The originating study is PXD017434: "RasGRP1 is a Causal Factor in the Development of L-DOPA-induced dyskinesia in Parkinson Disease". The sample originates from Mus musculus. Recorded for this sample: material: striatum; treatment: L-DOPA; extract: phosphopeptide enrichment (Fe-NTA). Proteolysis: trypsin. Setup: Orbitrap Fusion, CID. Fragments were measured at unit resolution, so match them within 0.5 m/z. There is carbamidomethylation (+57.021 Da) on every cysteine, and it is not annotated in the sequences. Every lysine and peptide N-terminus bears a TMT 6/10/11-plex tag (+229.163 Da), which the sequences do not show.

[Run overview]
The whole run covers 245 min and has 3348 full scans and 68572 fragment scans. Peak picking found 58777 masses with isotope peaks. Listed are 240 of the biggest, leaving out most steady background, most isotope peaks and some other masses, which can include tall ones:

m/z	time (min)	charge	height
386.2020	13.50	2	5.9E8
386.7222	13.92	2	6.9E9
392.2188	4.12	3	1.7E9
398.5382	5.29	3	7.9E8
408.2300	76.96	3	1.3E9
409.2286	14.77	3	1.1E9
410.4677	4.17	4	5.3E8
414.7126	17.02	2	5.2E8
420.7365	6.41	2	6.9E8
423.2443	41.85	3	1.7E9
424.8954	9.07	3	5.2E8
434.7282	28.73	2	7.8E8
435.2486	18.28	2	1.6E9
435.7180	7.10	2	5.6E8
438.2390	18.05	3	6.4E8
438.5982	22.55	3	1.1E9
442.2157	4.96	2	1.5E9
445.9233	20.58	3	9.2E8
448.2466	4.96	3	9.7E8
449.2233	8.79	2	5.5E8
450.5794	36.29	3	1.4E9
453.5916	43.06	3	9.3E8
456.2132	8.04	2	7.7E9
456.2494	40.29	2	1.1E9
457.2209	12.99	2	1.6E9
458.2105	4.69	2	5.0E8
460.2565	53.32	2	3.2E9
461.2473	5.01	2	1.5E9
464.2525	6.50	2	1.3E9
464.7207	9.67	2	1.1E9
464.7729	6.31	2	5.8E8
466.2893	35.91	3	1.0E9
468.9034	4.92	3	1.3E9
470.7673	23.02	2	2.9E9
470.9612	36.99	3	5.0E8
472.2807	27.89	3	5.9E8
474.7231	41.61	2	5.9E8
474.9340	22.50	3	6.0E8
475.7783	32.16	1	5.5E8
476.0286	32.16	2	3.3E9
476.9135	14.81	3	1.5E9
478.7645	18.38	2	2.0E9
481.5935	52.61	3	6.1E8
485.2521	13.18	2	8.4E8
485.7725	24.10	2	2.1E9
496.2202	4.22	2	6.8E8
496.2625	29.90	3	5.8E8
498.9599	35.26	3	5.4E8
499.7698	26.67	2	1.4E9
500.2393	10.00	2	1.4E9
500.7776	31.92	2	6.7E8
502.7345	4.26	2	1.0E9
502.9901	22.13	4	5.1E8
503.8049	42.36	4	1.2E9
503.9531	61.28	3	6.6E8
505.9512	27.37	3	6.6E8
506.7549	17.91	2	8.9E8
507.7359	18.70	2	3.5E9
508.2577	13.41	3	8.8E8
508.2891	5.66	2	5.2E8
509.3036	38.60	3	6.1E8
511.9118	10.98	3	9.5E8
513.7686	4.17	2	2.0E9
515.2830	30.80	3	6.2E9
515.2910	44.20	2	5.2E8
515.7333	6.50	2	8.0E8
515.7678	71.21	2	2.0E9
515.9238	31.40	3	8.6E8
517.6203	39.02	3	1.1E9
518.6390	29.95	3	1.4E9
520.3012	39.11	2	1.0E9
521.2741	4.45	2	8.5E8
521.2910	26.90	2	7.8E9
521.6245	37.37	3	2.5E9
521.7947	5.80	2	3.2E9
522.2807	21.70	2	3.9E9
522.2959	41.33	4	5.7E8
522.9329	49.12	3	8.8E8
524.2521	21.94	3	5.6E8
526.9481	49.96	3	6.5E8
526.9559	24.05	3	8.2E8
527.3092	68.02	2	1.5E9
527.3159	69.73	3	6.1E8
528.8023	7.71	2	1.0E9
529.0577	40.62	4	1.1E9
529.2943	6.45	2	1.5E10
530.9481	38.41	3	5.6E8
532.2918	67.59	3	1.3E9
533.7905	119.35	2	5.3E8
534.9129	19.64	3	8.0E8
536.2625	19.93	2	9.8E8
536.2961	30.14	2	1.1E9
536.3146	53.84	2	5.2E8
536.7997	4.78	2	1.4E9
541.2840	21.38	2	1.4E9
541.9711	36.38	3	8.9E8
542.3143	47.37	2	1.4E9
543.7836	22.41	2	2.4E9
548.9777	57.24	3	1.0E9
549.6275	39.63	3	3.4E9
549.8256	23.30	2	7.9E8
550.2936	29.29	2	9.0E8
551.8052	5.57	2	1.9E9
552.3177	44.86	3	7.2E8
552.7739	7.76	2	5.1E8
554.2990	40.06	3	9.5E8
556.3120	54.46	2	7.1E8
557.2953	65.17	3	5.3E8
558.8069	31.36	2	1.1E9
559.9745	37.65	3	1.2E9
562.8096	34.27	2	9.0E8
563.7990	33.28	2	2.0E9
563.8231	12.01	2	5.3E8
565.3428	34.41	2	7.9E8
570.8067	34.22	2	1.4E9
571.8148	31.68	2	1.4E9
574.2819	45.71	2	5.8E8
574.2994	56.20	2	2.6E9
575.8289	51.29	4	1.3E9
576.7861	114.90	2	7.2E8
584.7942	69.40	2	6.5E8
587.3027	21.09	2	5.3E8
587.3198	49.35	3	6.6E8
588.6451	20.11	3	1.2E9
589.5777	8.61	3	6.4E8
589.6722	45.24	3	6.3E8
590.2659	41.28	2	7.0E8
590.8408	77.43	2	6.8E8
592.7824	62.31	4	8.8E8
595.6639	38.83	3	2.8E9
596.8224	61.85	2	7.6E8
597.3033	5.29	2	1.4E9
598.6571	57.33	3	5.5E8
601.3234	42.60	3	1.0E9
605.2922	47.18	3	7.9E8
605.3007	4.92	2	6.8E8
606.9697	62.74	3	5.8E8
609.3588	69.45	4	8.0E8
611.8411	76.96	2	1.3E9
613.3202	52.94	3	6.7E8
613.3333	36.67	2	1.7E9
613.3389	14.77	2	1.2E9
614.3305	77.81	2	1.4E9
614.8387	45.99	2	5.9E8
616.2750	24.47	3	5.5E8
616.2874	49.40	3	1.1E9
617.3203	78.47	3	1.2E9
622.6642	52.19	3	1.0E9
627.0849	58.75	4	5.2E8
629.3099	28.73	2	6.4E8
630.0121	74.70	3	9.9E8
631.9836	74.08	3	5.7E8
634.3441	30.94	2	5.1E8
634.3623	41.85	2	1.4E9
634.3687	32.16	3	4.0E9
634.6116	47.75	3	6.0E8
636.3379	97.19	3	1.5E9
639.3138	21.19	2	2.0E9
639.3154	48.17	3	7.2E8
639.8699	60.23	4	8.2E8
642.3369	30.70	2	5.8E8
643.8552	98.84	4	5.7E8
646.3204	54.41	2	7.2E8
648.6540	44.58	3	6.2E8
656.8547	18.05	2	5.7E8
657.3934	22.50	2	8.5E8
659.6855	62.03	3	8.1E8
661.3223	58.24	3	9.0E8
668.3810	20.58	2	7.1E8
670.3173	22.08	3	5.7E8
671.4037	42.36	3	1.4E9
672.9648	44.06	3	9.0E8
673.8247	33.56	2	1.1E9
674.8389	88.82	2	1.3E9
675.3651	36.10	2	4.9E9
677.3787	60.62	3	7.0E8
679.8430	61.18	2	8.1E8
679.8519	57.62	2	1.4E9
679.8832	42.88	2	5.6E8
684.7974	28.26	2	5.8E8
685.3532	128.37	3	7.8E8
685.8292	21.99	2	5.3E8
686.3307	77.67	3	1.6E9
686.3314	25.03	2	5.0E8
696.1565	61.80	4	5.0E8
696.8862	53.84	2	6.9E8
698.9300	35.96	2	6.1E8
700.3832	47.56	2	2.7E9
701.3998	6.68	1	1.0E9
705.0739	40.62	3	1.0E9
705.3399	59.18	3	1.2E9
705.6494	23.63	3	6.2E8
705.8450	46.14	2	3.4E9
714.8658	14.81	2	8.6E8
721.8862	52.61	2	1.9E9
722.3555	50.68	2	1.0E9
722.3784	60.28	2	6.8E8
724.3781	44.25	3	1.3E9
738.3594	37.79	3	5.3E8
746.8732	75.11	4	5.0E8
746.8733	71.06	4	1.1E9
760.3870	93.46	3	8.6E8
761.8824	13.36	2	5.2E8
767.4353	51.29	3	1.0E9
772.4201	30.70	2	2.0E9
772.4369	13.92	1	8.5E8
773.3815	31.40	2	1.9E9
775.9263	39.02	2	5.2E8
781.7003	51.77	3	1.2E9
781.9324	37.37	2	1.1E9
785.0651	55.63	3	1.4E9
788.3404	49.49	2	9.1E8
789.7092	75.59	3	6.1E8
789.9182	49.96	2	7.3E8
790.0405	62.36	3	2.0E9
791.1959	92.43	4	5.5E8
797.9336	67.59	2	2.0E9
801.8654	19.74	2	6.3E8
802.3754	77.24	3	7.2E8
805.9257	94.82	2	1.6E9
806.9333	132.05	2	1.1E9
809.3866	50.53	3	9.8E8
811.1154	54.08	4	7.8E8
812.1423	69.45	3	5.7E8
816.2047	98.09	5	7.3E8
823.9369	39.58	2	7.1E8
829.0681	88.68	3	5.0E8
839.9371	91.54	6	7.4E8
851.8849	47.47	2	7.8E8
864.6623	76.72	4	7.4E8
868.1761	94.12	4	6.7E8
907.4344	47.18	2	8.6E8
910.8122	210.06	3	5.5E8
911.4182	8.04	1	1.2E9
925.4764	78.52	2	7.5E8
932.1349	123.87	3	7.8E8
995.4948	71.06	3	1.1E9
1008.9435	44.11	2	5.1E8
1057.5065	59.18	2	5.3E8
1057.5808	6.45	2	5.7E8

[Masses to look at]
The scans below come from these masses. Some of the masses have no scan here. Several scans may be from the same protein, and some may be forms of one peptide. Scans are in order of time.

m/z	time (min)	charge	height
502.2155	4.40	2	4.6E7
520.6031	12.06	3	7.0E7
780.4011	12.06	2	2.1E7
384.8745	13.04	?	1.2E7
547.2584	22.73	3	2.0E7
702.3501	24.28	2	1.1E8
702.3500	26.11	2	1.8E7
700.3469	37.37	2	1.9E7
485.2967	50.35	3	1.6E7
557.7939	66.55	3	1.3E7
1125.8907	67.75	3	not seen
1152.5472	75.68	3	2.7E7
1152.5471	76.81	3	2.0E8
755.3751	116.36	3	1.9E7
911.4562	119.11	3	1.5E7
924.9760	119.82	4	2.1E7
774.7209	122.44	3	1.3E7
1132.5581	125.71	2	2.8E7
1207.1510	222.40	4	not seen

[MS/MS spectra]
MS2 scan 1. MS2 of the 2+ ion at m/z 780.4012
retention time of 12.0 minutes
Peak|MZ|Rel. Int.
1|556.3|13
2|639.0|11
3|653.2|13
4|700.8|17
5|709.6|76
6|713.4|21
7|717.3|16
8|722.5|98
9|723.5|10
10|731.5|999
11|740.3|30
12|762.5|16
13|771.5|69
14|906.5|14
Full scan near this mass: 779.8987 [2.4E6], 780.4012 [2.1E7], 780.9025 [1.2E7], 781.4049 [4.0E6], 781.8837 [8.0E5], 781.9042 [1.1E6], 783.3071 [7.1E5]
Candidates:
1. RTS[Phospho]SGGGGGTGK (35%)
2. RT[Phospho]SSGGGGGTGK (20%)
3. other (45%)
Protein: ERC protein 2 (Erc2, Q6PH08), if the peptide is right
Peaks accounted for, taking the likeliest candidate: {"556.3": "b3-H3PO4", "713.4": "a4", "731.5": "parent-H3PO4(2+)", "771.5": "parent-H2O(2+)"}

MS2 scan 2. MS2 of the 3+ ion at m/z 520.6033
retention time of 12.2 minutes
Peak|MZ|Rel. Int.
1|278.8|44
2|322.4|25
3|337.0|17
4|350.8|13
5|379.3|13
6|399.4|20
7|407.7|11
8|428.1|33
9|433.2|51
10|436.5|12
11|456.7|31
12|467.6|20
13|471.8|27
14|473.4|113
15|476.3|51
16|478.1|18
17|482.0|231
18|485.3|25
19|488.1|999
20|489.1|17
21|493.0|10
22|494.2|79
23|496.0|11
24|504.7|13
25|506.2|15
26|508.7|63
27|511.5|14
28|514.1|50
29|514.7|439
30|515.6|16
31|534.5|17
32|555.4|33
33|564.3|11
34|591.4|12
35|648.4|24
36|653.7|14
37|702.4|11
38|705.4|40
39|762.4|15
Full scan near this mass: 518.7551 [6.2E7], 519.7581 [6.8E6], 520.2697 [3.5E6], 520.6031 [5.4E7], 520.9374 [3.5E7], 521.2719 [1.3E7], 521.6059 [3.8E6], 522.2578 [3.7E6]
Candidates:
1. RTS[Phospho]SGGGGGTGK (55%)
2. RT[Phospho]SSGGGGGTGK (30%)
3. RTSS[Phospho]GGGGGTGK (15%)
Protein: ERC protein 2 (Erc2, Q6PH08)
Peaks accounted for, taking the likeliest candidate: {"278.8": "b3-H3PO4(2+)", "322.4": "b4-H3PO4(2+)", "433.2": "y2", "456.7": "b7(2+)", "476.3": "b8-H2O(2+)", "485.3": "b8(2+)", "488.1": "parent-H3PO4(3+)", "514.1": "b9(2+)", "514.7": "parent-H2O(3+)", "555.4": "b10-H2O(2+)", "648.4": "y5", "705.4": "y6"}

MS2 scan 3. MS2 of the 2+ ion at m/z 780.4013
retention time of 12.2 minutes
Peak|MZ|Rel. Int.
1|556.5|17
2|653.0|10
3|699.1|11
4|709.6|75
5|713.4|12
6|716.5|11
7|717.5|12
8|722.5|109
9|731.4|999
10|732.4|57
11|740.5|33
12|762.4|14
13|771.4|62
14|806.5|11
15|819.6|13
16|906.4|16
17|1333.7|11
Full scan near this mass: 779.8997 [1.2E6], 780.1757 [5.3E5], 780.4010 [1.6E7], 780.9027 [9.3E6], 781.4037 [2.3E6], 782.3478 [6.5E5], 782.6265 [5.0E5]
Candidates:
1. RTS[Phospho]SGGGGGTGK (55%)
2. RT[Phospho]SSGGGGGTGK (30%)
3. RTSS[Phospho]GGGGGTGK (5%)
Protein: ERC protein 2 (Erc2, Q6PH08)
Peaks accounted for, taking the likeliest candidate: {"556.5": "b3-H3PO4", "731.4": "parent-H3PO4(2+)", "771.4": "parent-H2O(2+)"}

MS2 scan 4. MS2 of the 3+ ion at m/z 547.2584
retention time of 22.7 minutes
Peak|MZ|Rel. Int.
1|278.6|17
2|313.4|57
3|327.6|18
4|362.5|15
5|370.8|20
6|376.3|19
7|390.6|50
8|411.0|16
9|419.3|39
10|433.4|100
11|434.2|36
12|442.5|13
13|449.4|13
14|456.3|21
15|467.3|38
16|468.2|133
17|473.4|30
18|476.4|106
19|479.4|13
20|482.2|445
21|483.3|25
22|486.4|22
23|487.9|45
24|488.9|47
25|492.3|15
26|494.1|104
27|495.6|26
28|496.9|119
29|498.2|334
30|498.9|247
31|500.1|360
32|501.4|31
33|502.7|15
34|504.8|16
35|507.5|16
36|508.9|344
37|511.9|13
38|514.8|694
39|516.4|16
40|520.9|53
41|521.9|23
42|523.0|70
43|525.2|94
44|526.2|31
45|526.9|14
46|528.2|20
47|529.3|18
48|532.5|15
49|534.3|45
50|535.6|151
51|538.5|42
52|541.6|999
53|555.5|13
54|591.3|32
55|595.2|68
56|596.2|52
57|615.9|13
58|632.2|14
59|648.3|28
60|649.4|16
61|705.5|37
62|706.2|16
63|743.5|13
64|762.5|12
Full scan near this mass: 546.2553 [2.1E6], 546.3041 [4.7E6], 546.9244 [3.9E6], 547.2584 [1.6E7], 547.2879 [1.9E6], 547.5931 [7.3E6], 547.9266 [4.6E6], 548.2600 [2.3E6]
Candidates:
1. RTS[Phospho]S[Phospho]GGGGGTGK (65%)
2. RT[Phospho]SS[Phospho]GGGGGTGK (25%)
Protein: ERC protein 2 (Erc2, Q6PH08)
Peaks accounted for, taking the likeliest candidate: {"390.6": "b5-H3PO4(2+)", "419.3": "b6-H3PO4(2+)", "433.4": "y2", "434.2": "y2 iso1", "468.2": "b6(2+)", "476.4": "b8-H3PO4(2+)", "494.1": "y9(2+)", "496.9": "b7(2+)", "514.8": "parent-H3PO4(3+)", "525.2": "b8(2+)", "534.3": "y3", "541.6": "parent-H2O(3+)", "591.3": "y4", "648.3": "y5", "705.5": "y6"}

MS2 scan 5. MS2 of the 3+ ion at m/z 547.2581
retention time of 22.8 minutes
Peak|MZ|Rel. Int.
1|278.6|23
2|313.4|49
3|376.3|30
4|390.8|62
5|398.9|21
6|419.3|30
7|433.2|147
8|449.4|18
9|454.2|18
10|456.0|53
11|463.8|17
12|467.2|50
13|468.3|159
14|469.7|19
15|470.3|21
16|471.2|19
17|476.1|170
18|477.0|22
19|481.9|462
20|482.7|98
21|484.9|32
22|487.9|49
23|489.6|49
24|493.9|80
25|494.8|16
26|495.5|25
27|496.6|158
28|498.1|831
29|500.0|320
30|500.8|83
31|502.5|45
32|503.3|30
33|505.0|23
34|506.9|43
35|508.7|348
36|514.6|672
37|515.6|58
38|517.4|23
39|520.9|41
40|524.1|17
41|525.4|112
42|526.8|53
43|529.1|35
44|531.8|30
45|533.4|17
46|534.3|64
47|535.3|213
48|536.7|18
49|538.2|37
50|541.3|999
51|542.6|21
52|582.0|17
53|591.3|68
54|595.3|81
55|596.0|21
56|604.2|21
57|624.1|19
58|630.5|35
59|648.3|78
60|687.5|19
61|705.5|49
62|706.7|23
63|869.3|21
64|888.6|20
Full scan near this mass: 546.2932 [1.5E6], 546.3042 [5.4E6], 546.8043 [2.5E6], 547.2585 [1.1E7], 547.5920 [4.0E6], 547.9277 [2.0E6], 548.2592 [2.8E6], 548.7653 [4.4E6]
Candidates:
1. RTS[Phospho]S[Phospho]GGGGGTGK (75%)
2. RT[Phospho]SS[Phospho]GGGGGTGK (20%)
Protein: ERC protein 2 (Erc2, Q6PH08)
Peaks accounted for, taking the likeliest candidate: {"278.6": "b3-H3PO4(2+)", "376.3": "y1", "390.8": "b5-H3PO4(2+)", "419.3": "b6-H3PO4(2+)", "433.2": "y2", "468.3": "b6(2+)", "476.1": "b8-H3PO4(2+)", "493.9": "y9(2+)", "496.6": "b7(2+)", "514.6": "parent-H3PO4(3+)", "525.4": "b8(2+)", "534.3": "y3", "541.3": "parent-H2O(3+)", "591.3": "y4", "595.3": "b10-H2O(2+)", "604.2": "b10(2+)", "648.3": "y5", "705.5": "y6"}

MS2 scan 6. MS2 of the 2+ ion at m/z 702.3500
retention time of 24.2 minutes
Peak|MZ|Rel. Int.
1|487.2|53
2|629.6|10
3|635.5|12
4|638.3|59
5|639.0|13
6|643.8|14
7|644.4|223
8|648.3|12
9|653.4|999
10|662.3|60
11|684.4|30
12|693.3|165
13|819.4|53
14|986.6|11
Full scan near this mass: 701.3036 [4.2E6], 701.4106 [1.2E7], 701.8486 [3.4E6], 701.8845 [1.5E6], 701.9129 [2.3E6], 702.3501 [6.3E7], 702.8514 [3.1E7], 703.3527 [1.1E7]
Candidates:
1. TSS[Phospho]GGGGGTGK (60%)
2. TS[Phospho]SGGGGGTGK (20%)
3. T[Phospho]SSGGGGGTGK (10%)
Protein: ERC protein 2 (Erc2, Q6PH08)
Peaks accounted for, taking the likeliest candidate: {"487.2": "b3-H3PO4", "653.4": "parent-H3PO4(2+)", "693.3": "parent-H2O(2+)", "819.4": "y8"}

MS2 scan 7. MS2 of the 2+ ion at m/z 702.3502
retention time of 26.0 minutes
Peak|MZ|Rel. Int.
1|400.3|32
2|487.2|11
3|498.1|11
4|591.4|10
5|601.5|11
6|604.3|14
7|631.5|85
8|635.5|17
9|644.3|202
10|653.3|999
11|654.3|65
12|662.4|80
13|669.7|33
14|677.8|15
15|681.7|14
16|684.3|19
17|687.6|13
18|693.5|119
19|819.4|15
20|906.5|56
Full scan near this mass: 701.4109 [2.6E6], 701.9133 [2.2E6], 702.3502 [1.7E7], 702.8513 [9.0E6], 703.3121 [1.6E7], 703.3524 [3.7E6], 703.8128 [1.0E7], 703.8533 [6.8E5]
Candidates:
1. TS[Phospho]SGGGGGTGK (60%)
2. T[Phospho]SSGGGGGTGK (30%)
3. other (10%)
Protein: ERC protein 2 (Erc2, Q6PH08)
Peaks accounted for, taking the likeliest candidate: {"400.3": "b2-H3PO4", "487.2": "b3-H3PO4", "591.4": "y4", "631.5": "y5-NH3", "653.3": "parent-H3PO4(2+)", "693.5": "parent-H2O(2+)", "906.5": "y9"}

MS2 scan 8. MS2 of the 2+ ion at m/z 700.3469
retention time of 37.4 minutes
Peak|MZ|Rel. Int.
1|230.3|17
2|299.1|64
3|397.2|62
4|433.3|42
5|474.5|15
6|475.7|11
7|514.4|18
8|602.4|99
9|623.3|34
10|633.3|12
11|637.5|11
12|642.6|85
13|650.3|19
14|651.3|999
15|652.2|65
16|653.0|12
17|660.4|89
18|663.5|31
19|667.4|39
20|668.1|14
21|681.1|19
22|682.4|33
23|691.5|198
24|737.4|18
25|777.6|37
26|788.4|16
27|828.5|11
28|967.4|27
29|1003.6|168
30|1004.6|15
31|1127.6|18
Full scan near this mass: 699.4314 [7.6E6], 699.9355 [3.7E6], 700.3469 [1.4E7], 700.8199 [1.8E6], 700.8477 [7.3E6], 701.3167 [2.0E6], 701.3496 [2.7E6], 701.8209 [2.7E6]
Candidates:
1. S[Phospho]PENTEGK (99%)
Protein: High mobility group nucleosome-binding domain-containing protein 3 (Hmgn3, Q9DCB1)
Peaks accounted for: {"397.2": "b1", "433.3": "y2", "623.3": "b3", "651.3": "parent-H3PO4(2+)", "663.5": "y4", "691.5": "parent-H2O(2+)", "777.6": "y5", "967.4": "b6", "1003.6": "y7", "1004.6": "y7 iso1"}

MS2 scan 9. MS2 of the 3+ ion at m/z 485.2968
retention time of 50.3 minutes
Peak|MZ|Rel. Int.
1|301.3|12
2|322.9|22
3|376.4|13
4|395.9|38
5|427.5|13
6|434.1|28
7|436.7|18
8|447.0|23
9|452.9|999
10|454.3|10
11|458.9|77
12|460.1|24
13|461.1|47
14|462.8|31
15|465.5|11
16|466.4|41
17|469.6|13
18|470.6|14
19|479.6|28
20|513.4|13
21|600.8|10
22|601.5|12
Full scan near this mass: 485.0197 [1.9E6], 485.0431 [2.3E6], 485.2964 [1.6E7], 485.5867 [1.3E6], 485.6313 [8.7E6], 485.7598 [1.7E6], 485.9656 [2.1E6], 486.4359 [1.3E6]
Candidates: unknown

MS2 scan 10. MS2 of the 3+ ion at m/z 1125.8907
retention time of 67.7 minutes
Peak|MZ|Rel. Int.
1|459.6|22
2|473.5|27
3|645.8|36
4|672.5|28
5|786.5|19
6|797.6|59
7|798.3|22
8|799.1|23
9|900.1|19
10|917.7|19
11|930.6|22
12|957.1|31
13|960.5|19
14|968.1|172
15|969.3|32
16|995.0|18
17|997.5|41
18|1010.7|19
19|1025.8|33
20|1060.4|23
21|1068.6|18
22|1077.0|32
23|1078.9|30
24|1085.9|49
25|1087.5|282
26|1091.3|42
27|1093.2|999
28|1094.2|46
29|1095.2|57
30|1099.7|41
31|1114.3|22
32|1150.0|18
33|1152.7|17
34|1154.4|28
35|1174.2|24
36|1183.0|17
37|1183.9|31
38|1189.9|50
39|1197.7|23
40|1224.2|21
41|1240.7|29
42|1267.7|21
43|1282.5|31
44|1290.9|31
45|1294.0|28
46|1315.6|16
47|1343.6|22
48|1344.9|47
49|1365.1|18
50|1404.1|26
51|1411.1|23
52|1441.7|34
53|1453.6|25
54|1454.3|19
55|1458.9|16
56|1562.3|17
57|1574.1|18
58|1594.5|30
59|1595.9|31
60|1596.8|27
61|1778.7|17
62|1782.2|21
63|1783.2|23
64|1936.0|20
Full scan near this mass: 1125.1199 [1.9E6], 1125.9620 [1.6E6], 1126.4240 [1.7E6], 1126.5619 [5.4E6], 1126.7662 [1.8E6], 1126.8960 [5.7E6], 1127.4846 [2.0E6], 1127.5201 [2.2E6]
Candidates:
1. QKS[Phospho]DAEEDGVTGSQDEEDSKPK (99%)
Protein: Calnexin (Canx, P35564)
Peaks accounted for: {"473.5": "y2", "672.5": "b8-H3PO4(2+)", "917.7": "y4", "930.6": "y13-H2O(2+)", "968.1": "y14(2+)", "997.5": "b4", "1025.8": "y15(2+)", "1068.6": "b5", "1093.2": "parent-H3PO4(3+)", "1099.7": "b6-H3PO4", "1197.7": "b6", "1282.5": "y20-H3PO4(2+)", "1290.9": "y7", "1343.6": "b8-H3PO4", "1441.7": "b8"}

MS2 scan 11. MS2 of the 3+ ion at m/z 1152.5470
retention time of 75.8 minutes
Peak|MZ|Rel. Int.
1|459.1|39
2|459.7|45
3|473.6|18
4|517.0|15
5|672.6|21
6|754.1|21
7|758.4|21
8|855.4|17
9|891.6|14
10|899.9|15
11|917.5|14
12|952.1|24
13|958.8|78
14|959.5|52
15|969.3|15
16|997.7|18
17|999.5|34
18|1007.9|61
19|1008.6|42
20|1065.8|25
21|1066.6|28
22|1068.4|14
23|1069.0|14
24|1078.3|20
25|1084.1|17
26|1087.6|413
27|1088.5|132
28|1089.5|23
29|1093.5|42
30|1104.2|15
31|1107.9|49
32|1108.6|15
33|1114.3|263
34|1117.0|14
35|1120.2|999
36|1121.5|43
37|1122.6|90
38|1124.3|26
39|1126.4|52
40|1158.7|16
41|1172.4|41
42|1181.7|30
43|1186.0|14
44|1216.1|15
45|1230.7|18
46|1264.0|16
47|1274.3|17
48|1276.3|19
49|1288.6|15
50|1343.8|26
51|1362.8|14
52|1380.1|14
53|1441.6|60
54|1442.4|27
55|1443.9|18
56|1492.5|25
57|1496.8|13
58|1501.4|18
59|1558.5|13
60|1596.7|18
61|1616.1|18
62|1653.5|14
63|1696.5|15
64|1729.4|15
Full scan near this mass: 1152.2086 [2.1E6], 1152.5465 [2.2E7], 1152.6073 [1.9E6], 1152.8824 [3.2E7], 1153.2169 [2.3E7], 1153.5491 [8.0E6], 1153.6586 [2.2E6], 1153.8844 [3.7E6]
Candidates:
1. QKS[Phospho]DAEEDGVTGSQDEEDS[Phospho]KPK (35%)
2. QKS[Phospho]DAEEDGVTGS[Phospho]QDEEDSKPK (35%)
3. QKS[Phospho]DAEEDGVT[Phospho]GSQDEEDSKPK (20%)
Protein: Calnexin (Canx, P35564)
Peaks accounted for, taking the likeliest candidate: {"758.4": "y9-H3PO4(2+)", "1007.9": "y14(2+)", "1065.8": "y15(2+)", "1107.9": "b16(2+)", "1120.2": "parent-H3PO4(3+)", "1172.4": "b17(2+)", "1343.8": "b8-H3PO4", "1441.6": "b8"}

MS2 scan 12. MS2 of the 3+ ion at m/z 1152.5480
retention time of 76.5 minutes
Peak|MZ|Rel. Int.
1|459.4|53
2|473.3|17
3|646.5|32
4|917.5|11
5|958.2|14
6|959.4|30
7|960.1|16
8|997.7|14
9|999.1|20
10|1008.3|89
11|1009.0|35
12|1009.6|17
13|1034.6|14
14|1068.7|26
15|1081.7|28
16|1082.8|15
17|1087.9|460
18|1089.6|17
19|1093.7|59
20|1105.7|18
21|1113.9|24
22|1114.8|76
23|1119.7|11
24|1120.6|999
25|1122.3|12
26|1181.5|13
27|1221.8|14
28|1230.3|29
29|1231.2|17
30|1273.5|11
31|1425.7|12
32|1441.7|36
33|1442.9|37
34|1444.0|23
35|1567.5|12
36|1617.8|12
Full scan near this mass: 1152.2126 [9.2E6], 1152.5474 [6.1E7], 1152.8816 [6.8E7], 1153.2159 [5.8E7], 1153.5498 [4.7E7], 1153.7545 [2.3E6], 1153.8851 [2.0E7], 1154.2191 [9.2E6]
Candidates:
1. QKS[Phospho]DAEEDGVTGS[Phospho]QDEEDSKPK (50%)
2. QKS[Phospho]DAEEDGVT[Phospho]GSQDEEDSKPK (25%)
3. QKSDAEEDGVTGS[Phospho]QDEEDS[Phospho]KPK (5%)
4. other (20%)
Protein: Calnexin (Canx, P35564), if the peptide is right
Peaks accounted for, taking the likeliest candidate: {"459.4": "y4(2+)", "959.4": "y14-H3PO4(2+)", "999.1": "y14-H2O(2+)", "1008.3": "y14(2+)", "1068.7": "b5", "1230.3": "y18(2+)", "1441.7": "b8", "1442.9": "b20-H3PO4(2+)"}

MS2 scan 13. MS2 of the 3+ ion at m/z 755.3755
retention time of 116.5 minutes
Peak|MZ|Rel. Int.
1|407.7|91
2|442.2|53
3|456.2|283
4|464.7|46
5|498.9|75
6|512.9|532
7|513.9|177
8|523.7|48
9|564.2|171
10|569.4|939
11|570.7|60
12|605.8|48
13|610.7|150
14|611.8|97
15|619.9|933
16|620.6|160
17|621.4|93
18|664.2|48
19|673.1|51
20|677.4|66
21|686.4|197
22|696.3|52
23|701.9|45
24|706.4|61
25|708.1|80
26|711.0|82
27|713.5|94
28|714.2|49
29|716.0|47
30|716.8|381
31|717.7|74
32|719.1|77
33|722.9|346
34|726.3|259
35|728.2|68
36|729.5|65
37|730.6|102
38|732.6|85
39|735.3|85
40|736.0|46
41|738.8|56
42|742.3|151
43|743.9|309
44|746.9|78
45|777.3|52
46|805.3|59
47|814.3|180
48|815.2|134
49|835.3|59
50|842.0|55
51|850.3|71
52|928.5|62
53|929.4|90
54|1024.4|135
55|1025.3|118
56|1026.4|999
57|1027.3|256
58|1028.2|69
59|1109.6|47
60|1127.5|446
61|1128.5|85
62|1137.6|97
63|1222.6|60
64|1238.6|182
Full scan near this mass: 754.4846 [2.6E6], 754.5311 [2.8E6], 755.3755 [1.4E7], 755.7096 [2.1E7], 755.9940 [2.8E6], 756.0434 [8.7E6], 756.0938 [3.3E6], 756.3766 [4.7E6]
Candidates:
1. SPSGGAAGPLLTPSQS[Phospho]LDGSR (50%)
2. SPSGGAAGPLLTPSQSLDGS[Phospho]R (45%)
Protein: BTB/POZ domain-containing protein KCTD12 (Kctd12, Q6WVG3)
Peaks accounted for, taking the likeliest candidate: {"464.7": "y9-H3PO4(2+)", "512.9": "b10(2+)", "564.2": "y10(2+)", "569.4": "b11(2+)", "610.7": "b12-H2O(2+)", "619.9": "b12(2+)", "686.4": "b6", "696.3": "y6-H2O", "714.2": "y6", "716.8": "y13-H2O(2+)", "722.9": "parent-H3PO4(3+)", "726.3": "y13(2+)", "814.3": "b8", "928.5": "y9-H3PO4", "929.4": "y8", "1024.4": "b10", "1026.4": "y9", "1027.3": "y9 iso1", "1127.5": "y10", "1128.5": "y10 iso1", "1137.6": "b11", "1238.6": "b12"}

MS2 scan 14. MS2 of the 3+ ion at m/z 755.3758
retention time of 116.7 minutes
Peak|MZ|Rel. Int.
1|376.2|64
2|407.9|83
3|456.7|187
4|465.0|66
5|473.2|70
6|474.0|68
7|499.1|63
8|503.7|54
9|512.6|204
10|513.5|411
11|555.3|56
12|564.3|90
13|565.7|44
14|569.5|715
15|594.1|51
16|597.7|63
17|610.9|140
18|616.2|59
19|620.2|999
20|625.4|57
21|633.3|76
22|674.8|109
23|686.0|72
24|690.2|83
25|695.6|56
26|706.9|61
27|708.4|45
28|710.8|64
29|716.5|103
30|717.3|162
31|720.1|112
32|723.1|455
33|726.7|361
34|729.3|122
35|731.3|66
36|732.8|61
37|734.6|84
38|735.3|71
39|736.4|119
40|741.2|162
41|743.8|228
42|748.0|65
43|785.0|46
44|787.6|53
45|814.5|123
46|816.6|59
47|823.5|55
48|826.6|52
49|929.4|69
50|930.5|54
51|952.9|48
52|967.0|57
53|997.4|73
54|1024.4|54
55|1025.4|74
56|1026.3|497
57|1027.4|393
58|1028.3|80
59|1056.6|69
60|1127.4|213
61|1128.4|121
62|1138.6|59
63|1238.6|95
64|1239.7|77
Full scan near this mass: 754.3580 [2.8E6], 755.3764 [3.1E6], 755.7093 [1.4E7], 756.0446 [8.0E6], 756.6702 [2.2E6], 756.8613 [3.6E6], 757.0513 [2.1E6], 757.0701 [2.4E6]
Candidates:
1. SPSGGAAGPLLTPSQS[Phospho]LDGSR (45%)
2. SPSGGAAGPLLTPSQSLDGS[Phospho]R (35%)
3. SPSGGAAGPLLTPS[Phospho]QSLDGSR (10%)
Protein: BTB/POZ domain-containing protein KCTD12 (Kctd12, Q6WVG3)
Peaks accounted for, taking the likeliest candidate: {"407.9": "b8(2+)", "512.6": "b10(2+)", "564.3": "y10(2+)", "569.5": "b11(2+)", "610.9": "b12-H2O(2+)", "616.2": "y6-H3PO4", "620.2": "b12(2+)", "717.3": "y13-NH3(2+) or y13-H2O(2+)", "723.1": "parent-H3PO4(3+)", "729.3": "a7", "741.2": "y15-H3PO4(2+)", "814.5": "b8", "929.4": "y8", "1026.3": "y9", "1027.4": "y9 iso1", "1127.4": "y10", "1128.4": "y10 iso1", "1238.6": "b12", "1239.7": "b12 iso1"}

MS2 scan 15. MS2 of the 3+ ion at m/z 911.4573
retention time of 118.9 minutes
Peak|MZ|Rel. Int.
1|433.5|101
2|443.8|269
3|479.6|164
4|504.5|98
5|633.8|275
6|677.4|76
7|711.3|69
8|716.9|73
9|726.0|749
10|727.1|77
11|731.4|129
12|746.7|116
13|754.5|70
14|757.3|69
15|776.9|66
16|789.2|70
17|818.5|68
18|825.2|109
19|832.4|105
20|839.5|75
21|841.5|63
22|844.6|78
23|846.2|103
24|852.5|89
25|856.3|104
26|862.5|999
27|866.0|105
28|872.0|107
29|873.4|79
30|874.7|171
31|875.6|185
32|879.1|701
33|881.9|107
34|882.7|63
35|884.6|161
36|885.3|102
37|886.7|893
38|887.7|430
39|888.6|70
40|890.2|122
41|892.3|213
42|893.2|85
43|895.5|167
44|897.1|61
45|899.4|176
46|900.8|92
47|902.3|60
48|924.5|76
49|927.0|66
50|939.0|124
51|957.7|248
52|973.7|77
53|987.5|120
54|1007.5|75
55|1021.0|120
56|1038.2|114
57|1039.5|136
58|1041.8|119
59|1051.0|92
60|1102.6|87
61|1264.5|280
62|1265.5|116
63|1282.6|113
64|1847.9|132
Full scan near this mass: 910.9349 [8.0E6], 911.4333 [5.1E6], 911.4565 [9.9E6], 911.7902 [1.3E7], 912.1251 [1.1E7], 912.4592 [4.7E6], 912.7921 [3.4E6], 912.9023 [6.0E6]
Candidates:
1. SQGGGDSVS[Phospho]PTPPEGLAPGVEAGK (85%)
2. SQGGGDSVSPT[Phospho]PPEGLAPGVEAGK (5%)
Protein: Active breakpoint cluster region-related protein (Abr, Q5SSL4)
Peaks accounted for, taking the likeliest candidate: {"433.5": "y2", "443.8": "y7(2+)", "479.6": "y8(2+)", "504.5": "y3", "633.8": "y4", "677.4": "y12(2+)", "726.0": "y13(2+)", "731.4": "b6", "754.5": "b14-H3PO4(2+)", "776.9": "y14(2+)", "818.5": "b7", "825.2": "y15(2+)", "839.5": "b16-H3PO4(2+)", "879.1": "parent-H3PO4(3+)", "886.7": "y7", "887.7": "y7 iso1", "899.4": "b8-H2O or y16-H2O(2+)", "957.7": "y8", "1041.8": "b20-H2O(2+)", "1282.6": "b11"}

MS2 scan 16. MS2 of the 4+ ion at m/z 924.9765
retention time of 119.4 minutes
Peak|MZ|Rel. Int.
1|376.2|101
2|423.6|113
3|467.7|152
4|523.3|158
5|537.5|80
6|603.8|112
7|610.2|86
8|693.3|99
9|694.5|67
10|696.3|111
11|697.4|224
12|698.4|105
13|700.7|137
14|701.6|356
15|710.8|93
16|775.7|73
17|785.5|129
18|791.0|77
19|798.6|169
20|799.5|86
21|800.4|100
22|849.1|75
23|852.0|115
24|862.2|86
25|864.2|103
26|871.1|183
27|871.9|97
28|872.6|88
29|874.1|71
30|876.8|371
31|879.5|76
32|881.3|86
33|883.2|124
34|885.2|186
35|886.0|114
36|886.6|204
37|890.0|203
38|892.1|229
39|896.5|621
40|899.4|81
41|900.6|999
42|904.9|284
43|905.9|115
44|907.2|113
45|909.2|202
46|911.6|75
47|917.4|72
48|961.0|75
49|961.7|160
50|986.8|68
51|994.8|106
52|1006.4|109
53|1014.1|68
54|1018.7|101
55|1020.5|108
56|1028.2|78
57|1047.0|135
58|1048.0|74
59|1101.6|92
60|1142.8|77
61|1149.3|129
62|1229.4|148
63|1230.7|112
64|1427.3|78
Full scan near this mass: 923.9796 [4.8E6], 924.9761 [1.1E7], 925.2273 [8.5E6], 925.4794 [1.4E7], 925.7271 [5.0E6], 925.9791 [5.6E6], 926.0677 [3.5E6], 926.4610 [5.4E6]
Candidates:
1. EKEPTKPLES[Phospho]PTS[Phospho]PVSNETTSSFK (65%)
2. EKEPTKPLES[Phospho]PTSPVS[Phospho]NETTSSFK (10%)
3. EKEPTKPLES[Phospho]PT[Phospho]SPVSNETTSSFK (10%)
4. other (15%)
Protein: A-kinase anchor protein 12 (Akap12, Q9WTQ5)
Peaks accounted for, taking the likeliest candidate: {"376.2": "y1", "523.3": "y2", "610.2": "y3", "697.4": "y4", "698.4": "y4 iso1", "791.0": "b15-H3PO4(3+)", "798.6": "y5 or y13-H3PO4(2+)", "899.4": "y6", "900.6": "parent-H3PO4(4+)", "904.9": "b10-H3PO4(2+)", "1142.8": "y8", "1149.3": "y18(2+)", "1229.4": "y9 or b16-H3PO4(2+)"}

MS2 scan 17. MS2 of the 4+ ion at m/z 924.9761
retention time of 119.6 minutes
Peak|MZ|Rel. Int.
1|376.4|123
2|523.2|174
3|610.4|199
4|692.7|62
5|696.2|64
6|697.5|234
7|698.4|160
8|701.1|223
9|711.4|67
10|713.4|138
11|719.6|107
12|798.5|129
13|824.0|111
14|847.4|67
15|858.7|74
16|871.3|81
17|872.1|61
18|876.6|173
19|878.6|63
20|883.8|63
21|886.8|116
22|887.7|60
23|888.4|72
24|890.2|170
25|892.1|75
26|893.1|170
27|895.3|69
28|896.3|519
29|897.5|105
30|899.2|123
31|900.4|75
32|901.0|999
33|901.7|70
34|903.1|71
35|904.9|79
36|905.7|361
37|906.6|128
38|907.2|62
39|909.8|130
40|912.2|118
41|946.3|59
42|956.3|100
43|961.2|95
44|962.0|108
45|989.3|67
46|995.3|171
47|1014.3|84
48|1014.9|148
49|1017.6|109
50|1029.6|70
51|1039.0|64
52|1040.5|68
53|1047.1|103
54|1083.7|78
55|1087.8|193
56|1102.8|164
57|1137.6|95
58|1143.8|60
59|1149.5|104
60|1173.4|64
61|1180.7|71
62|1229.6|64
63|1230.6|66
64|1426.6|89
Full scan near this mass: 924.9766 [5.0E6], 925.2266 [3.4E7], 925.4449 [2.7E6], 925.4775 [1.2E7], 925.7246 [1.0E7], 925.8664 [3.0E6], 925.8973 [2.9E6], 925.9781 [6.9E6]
Candidates:
1. EKEPTKPLES[Phospho]PTS[Phospho]PVSNETTSSFK (80%)
2. EKEPTKPLES[Phospho]PT[Phospho]SPVSNETTSSFK (10%)
Protein: A-kinase anchor protein 12 (Akap12, Q9WTQ5)
Peaks accounted for, taking the likeliest candidate: {"376.4": "y1", "523.2": "y2", "610.4": "y3", "697.5": "y4", "701.1": "b6(2+)", "713.4": "y11(2+)", "798.5": "y5", "896.3": "y14(2+)", "904.9": "b10-H3PO4(2+)", "1087.8": "b13-H3PO4(2+)", "1229.6": "y9", "1426.6": "y21(2+)"}

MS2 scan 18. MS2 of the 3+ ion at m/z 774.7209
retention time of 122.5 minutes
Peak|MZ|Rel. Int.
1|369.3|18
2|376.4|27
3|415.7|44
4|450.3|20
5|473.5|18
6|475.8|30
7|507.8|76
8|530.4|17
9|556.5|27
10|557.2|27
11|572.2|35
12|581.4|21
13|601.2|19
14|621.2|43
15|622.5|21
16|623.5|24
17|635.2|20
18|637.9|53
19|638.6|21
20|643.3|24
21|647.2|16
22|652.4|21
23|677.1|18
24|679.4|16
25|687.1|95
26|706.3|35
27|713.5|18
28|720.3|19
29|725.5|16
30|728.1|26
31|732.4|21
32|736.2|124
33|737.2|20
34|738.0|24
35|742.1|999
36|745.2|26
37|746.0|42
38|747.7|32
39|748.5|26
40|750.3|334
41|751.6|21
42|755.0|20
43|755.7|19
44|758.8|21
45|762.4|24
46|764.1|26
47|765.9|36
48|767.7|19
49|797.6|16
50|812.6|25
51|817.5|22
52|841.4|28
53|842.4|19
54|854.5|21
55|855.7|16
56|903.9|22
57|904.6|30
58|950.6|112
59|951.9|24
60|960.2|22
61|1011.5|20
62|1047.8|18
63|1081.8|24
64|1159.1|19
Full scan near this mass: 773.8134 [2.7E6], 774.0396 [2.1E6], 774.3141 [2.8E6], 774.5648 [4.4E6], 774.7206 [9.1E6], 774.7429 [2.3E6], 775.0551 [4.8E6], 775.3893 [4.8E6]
Candidates:
1. KQDS[Phospho]DEMPFGCIK (99%)
Protein: E3 ubiquitin-protein ligase TTC3 (Ttc3, O88196)
Peaks accounted for: {"376.4": "y1", "450.3": "b4-H3PO4(2+)", "507.8": "b5-H3PO4(2+)", "637.9": "b7-H3PO4(2+)", "687.1": "b7(2+)", "742.1": "parent-H3PO4(3+)", "812.6": "b3-H2O", "950.6": "y6", "1081.8": "y7"}

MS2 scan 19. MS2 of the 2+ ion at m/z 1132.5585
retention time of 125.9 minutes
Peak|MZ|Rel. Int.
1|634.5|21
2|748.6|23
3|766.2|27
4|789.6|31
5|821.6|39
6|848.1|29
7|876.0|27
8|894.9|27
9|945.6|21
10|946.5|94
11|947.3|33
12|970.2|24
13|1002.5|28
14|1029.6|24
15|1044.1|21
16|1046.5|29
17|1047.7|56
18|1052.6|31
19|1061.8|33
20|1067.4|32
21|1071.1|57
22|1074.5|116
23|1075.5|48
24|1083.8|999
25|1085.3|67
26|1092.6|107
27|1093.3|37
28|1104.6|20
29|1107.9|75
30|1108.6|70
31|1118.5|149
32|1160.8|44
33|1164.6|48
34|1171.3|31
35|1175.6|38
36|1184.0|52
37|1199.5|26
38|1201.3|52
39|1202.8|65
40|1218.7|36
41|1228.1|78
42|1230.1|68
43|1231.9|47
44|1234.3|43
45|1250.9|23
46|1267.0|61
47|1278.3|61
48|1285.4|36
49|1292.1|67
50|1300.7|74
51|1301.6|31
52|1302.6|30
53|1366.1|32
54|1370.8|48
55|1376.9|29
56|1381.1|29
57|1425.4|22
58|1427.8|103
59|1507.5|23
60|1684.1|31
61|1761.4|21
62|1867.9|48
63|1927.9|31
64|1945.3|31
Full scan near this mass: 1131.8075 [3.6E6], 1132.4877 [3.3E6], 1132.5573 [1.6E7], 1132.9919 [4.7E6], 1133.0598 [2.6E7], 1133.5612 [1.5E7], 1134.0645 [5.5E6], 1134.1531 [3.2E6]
Candidates:
1. S[Phospho]PSGGAAGPLLTPSQSLDGSR (85%)
2. other (15%)
Protein: BTB/POZ domain-containing protein KCTD12 (Kctd12, Q6WVG3)
Peaks accounted for: {"634.5": "y6", "766.2": "b6", "946.5": "y9", "1029.6": "y10-H2O", "1047.7": "y10", "1083.8": "parent-H3PO4(2+)", "1104.6": "b10", "1300.7": "b12-H2O", "1301.6": "b12-H2O iso1", "1370.8": "y13", "1427.8": "y14", "1684.1": "y18", "1867.9": "y20", "1927.9": "b18-H2O"}

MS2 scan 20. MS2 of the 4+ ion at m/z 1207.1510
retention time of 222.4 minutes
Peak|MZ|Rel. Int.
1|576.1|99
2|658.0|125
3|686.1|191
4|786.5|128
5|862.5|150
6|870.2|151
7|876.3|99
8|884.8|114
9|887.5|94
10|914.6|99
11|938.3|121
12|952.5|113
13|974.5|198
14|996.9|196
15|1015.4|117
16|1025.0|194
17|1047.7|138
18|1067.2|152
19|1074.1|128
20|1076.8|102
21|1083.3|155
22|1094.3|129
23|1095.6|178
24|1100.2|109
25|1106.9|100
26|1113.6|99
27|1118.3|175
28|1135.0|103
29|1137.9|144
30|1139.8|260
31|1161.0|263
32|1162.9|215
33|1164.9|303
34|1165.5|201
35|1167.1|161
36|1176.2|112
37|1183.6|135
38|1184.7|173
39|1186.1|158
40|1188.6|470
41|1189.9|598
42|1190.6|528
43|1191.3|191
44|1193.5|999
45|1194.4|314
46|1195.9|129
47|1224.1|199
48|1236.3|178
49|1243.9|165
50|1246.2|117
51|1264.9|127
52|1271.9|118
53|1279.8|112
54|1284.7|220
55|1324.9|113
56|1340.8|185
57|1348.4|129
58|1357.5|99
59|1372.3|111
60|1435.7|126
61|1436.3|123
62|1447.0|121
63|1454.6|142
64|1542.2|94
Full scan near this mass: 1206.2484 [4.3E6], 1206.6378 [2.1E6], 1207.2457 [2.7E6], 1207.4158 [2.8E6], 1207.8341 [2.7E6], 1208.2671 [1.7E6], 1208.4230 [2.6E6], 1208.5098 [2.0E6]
Candidates: no reliable match

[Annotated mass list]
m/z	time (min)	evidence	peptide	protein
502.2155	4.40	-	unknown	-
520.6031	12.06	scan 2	RTS[Phospho]SGGGGGTGK (site uncertain)	Erc2
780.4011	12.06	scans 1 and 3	RTS[Phospho]SGGGGGTGK (site uncertain)	Erc2
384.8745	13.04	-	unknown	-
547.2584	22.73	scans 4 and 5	RTS[Phospho]S[Phospho]GGGGGTGK (site uncertain)	Erc2
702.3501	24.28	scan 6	TSS[Phospho]GGGGGTGK (site uncertain)	Erc2
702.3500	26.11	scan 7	TS[Phospho]SGGGGGTGK (site uncertain)	Erc2
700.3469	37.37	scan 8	S[Phospho]PENTEGK	Hmgn3
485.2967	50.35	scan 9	unknown	-
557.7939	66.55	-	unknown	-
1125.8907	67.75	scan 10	QKS[Phospho]DAEEDGVTGSQDEEDSKPK	Canx
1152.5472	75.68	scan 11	QKS[Phospho]DAEEDGVTGSQDEEDS[Phospho]KPK (site uncertain)	Canx
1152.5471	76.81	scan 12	QKS[Phospho]DAEEDGVTGS[Phospho]QDEEDSKPK (only a guess)	Canx, if the peptide is right
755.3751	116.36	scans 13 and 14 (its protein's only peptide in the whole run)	SPSGGAAGPLLTPSQS[Phospho]LDGSR (site uncertain)	Kctd12 (rests on one peptide)
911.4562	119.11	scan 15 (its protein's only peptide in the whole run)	SQGGGDSVS[Phospho]PTPPEGLAPGVEAGK (site uncertain)	Abr (rests on one peptide)
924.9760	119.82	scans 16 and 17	EKEPTKPLES[Phospho]PTS[Phospho]PVSNETTSSFK (site uncertain)	Akap12
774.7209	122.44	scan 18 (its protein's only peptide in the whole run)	KQDS[Phospho]DEMPFGCIK	Ttc3 (rests on one peptide)
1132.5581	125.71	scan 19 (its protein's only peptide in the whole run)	S[Phospho]PSGGAAGPLLTPSQSLDGSR	Kctd12 (rests on one peptide)
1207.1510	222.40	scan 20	unknown	-

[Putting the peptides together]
- Scans 2, 3, 4, 5, 6 and 7: 2 peptides of ERC protein 2 (Erc2, Q6PH08). These scans cover residues 31-42 of its 957 residues. Scan 1 may belong here too.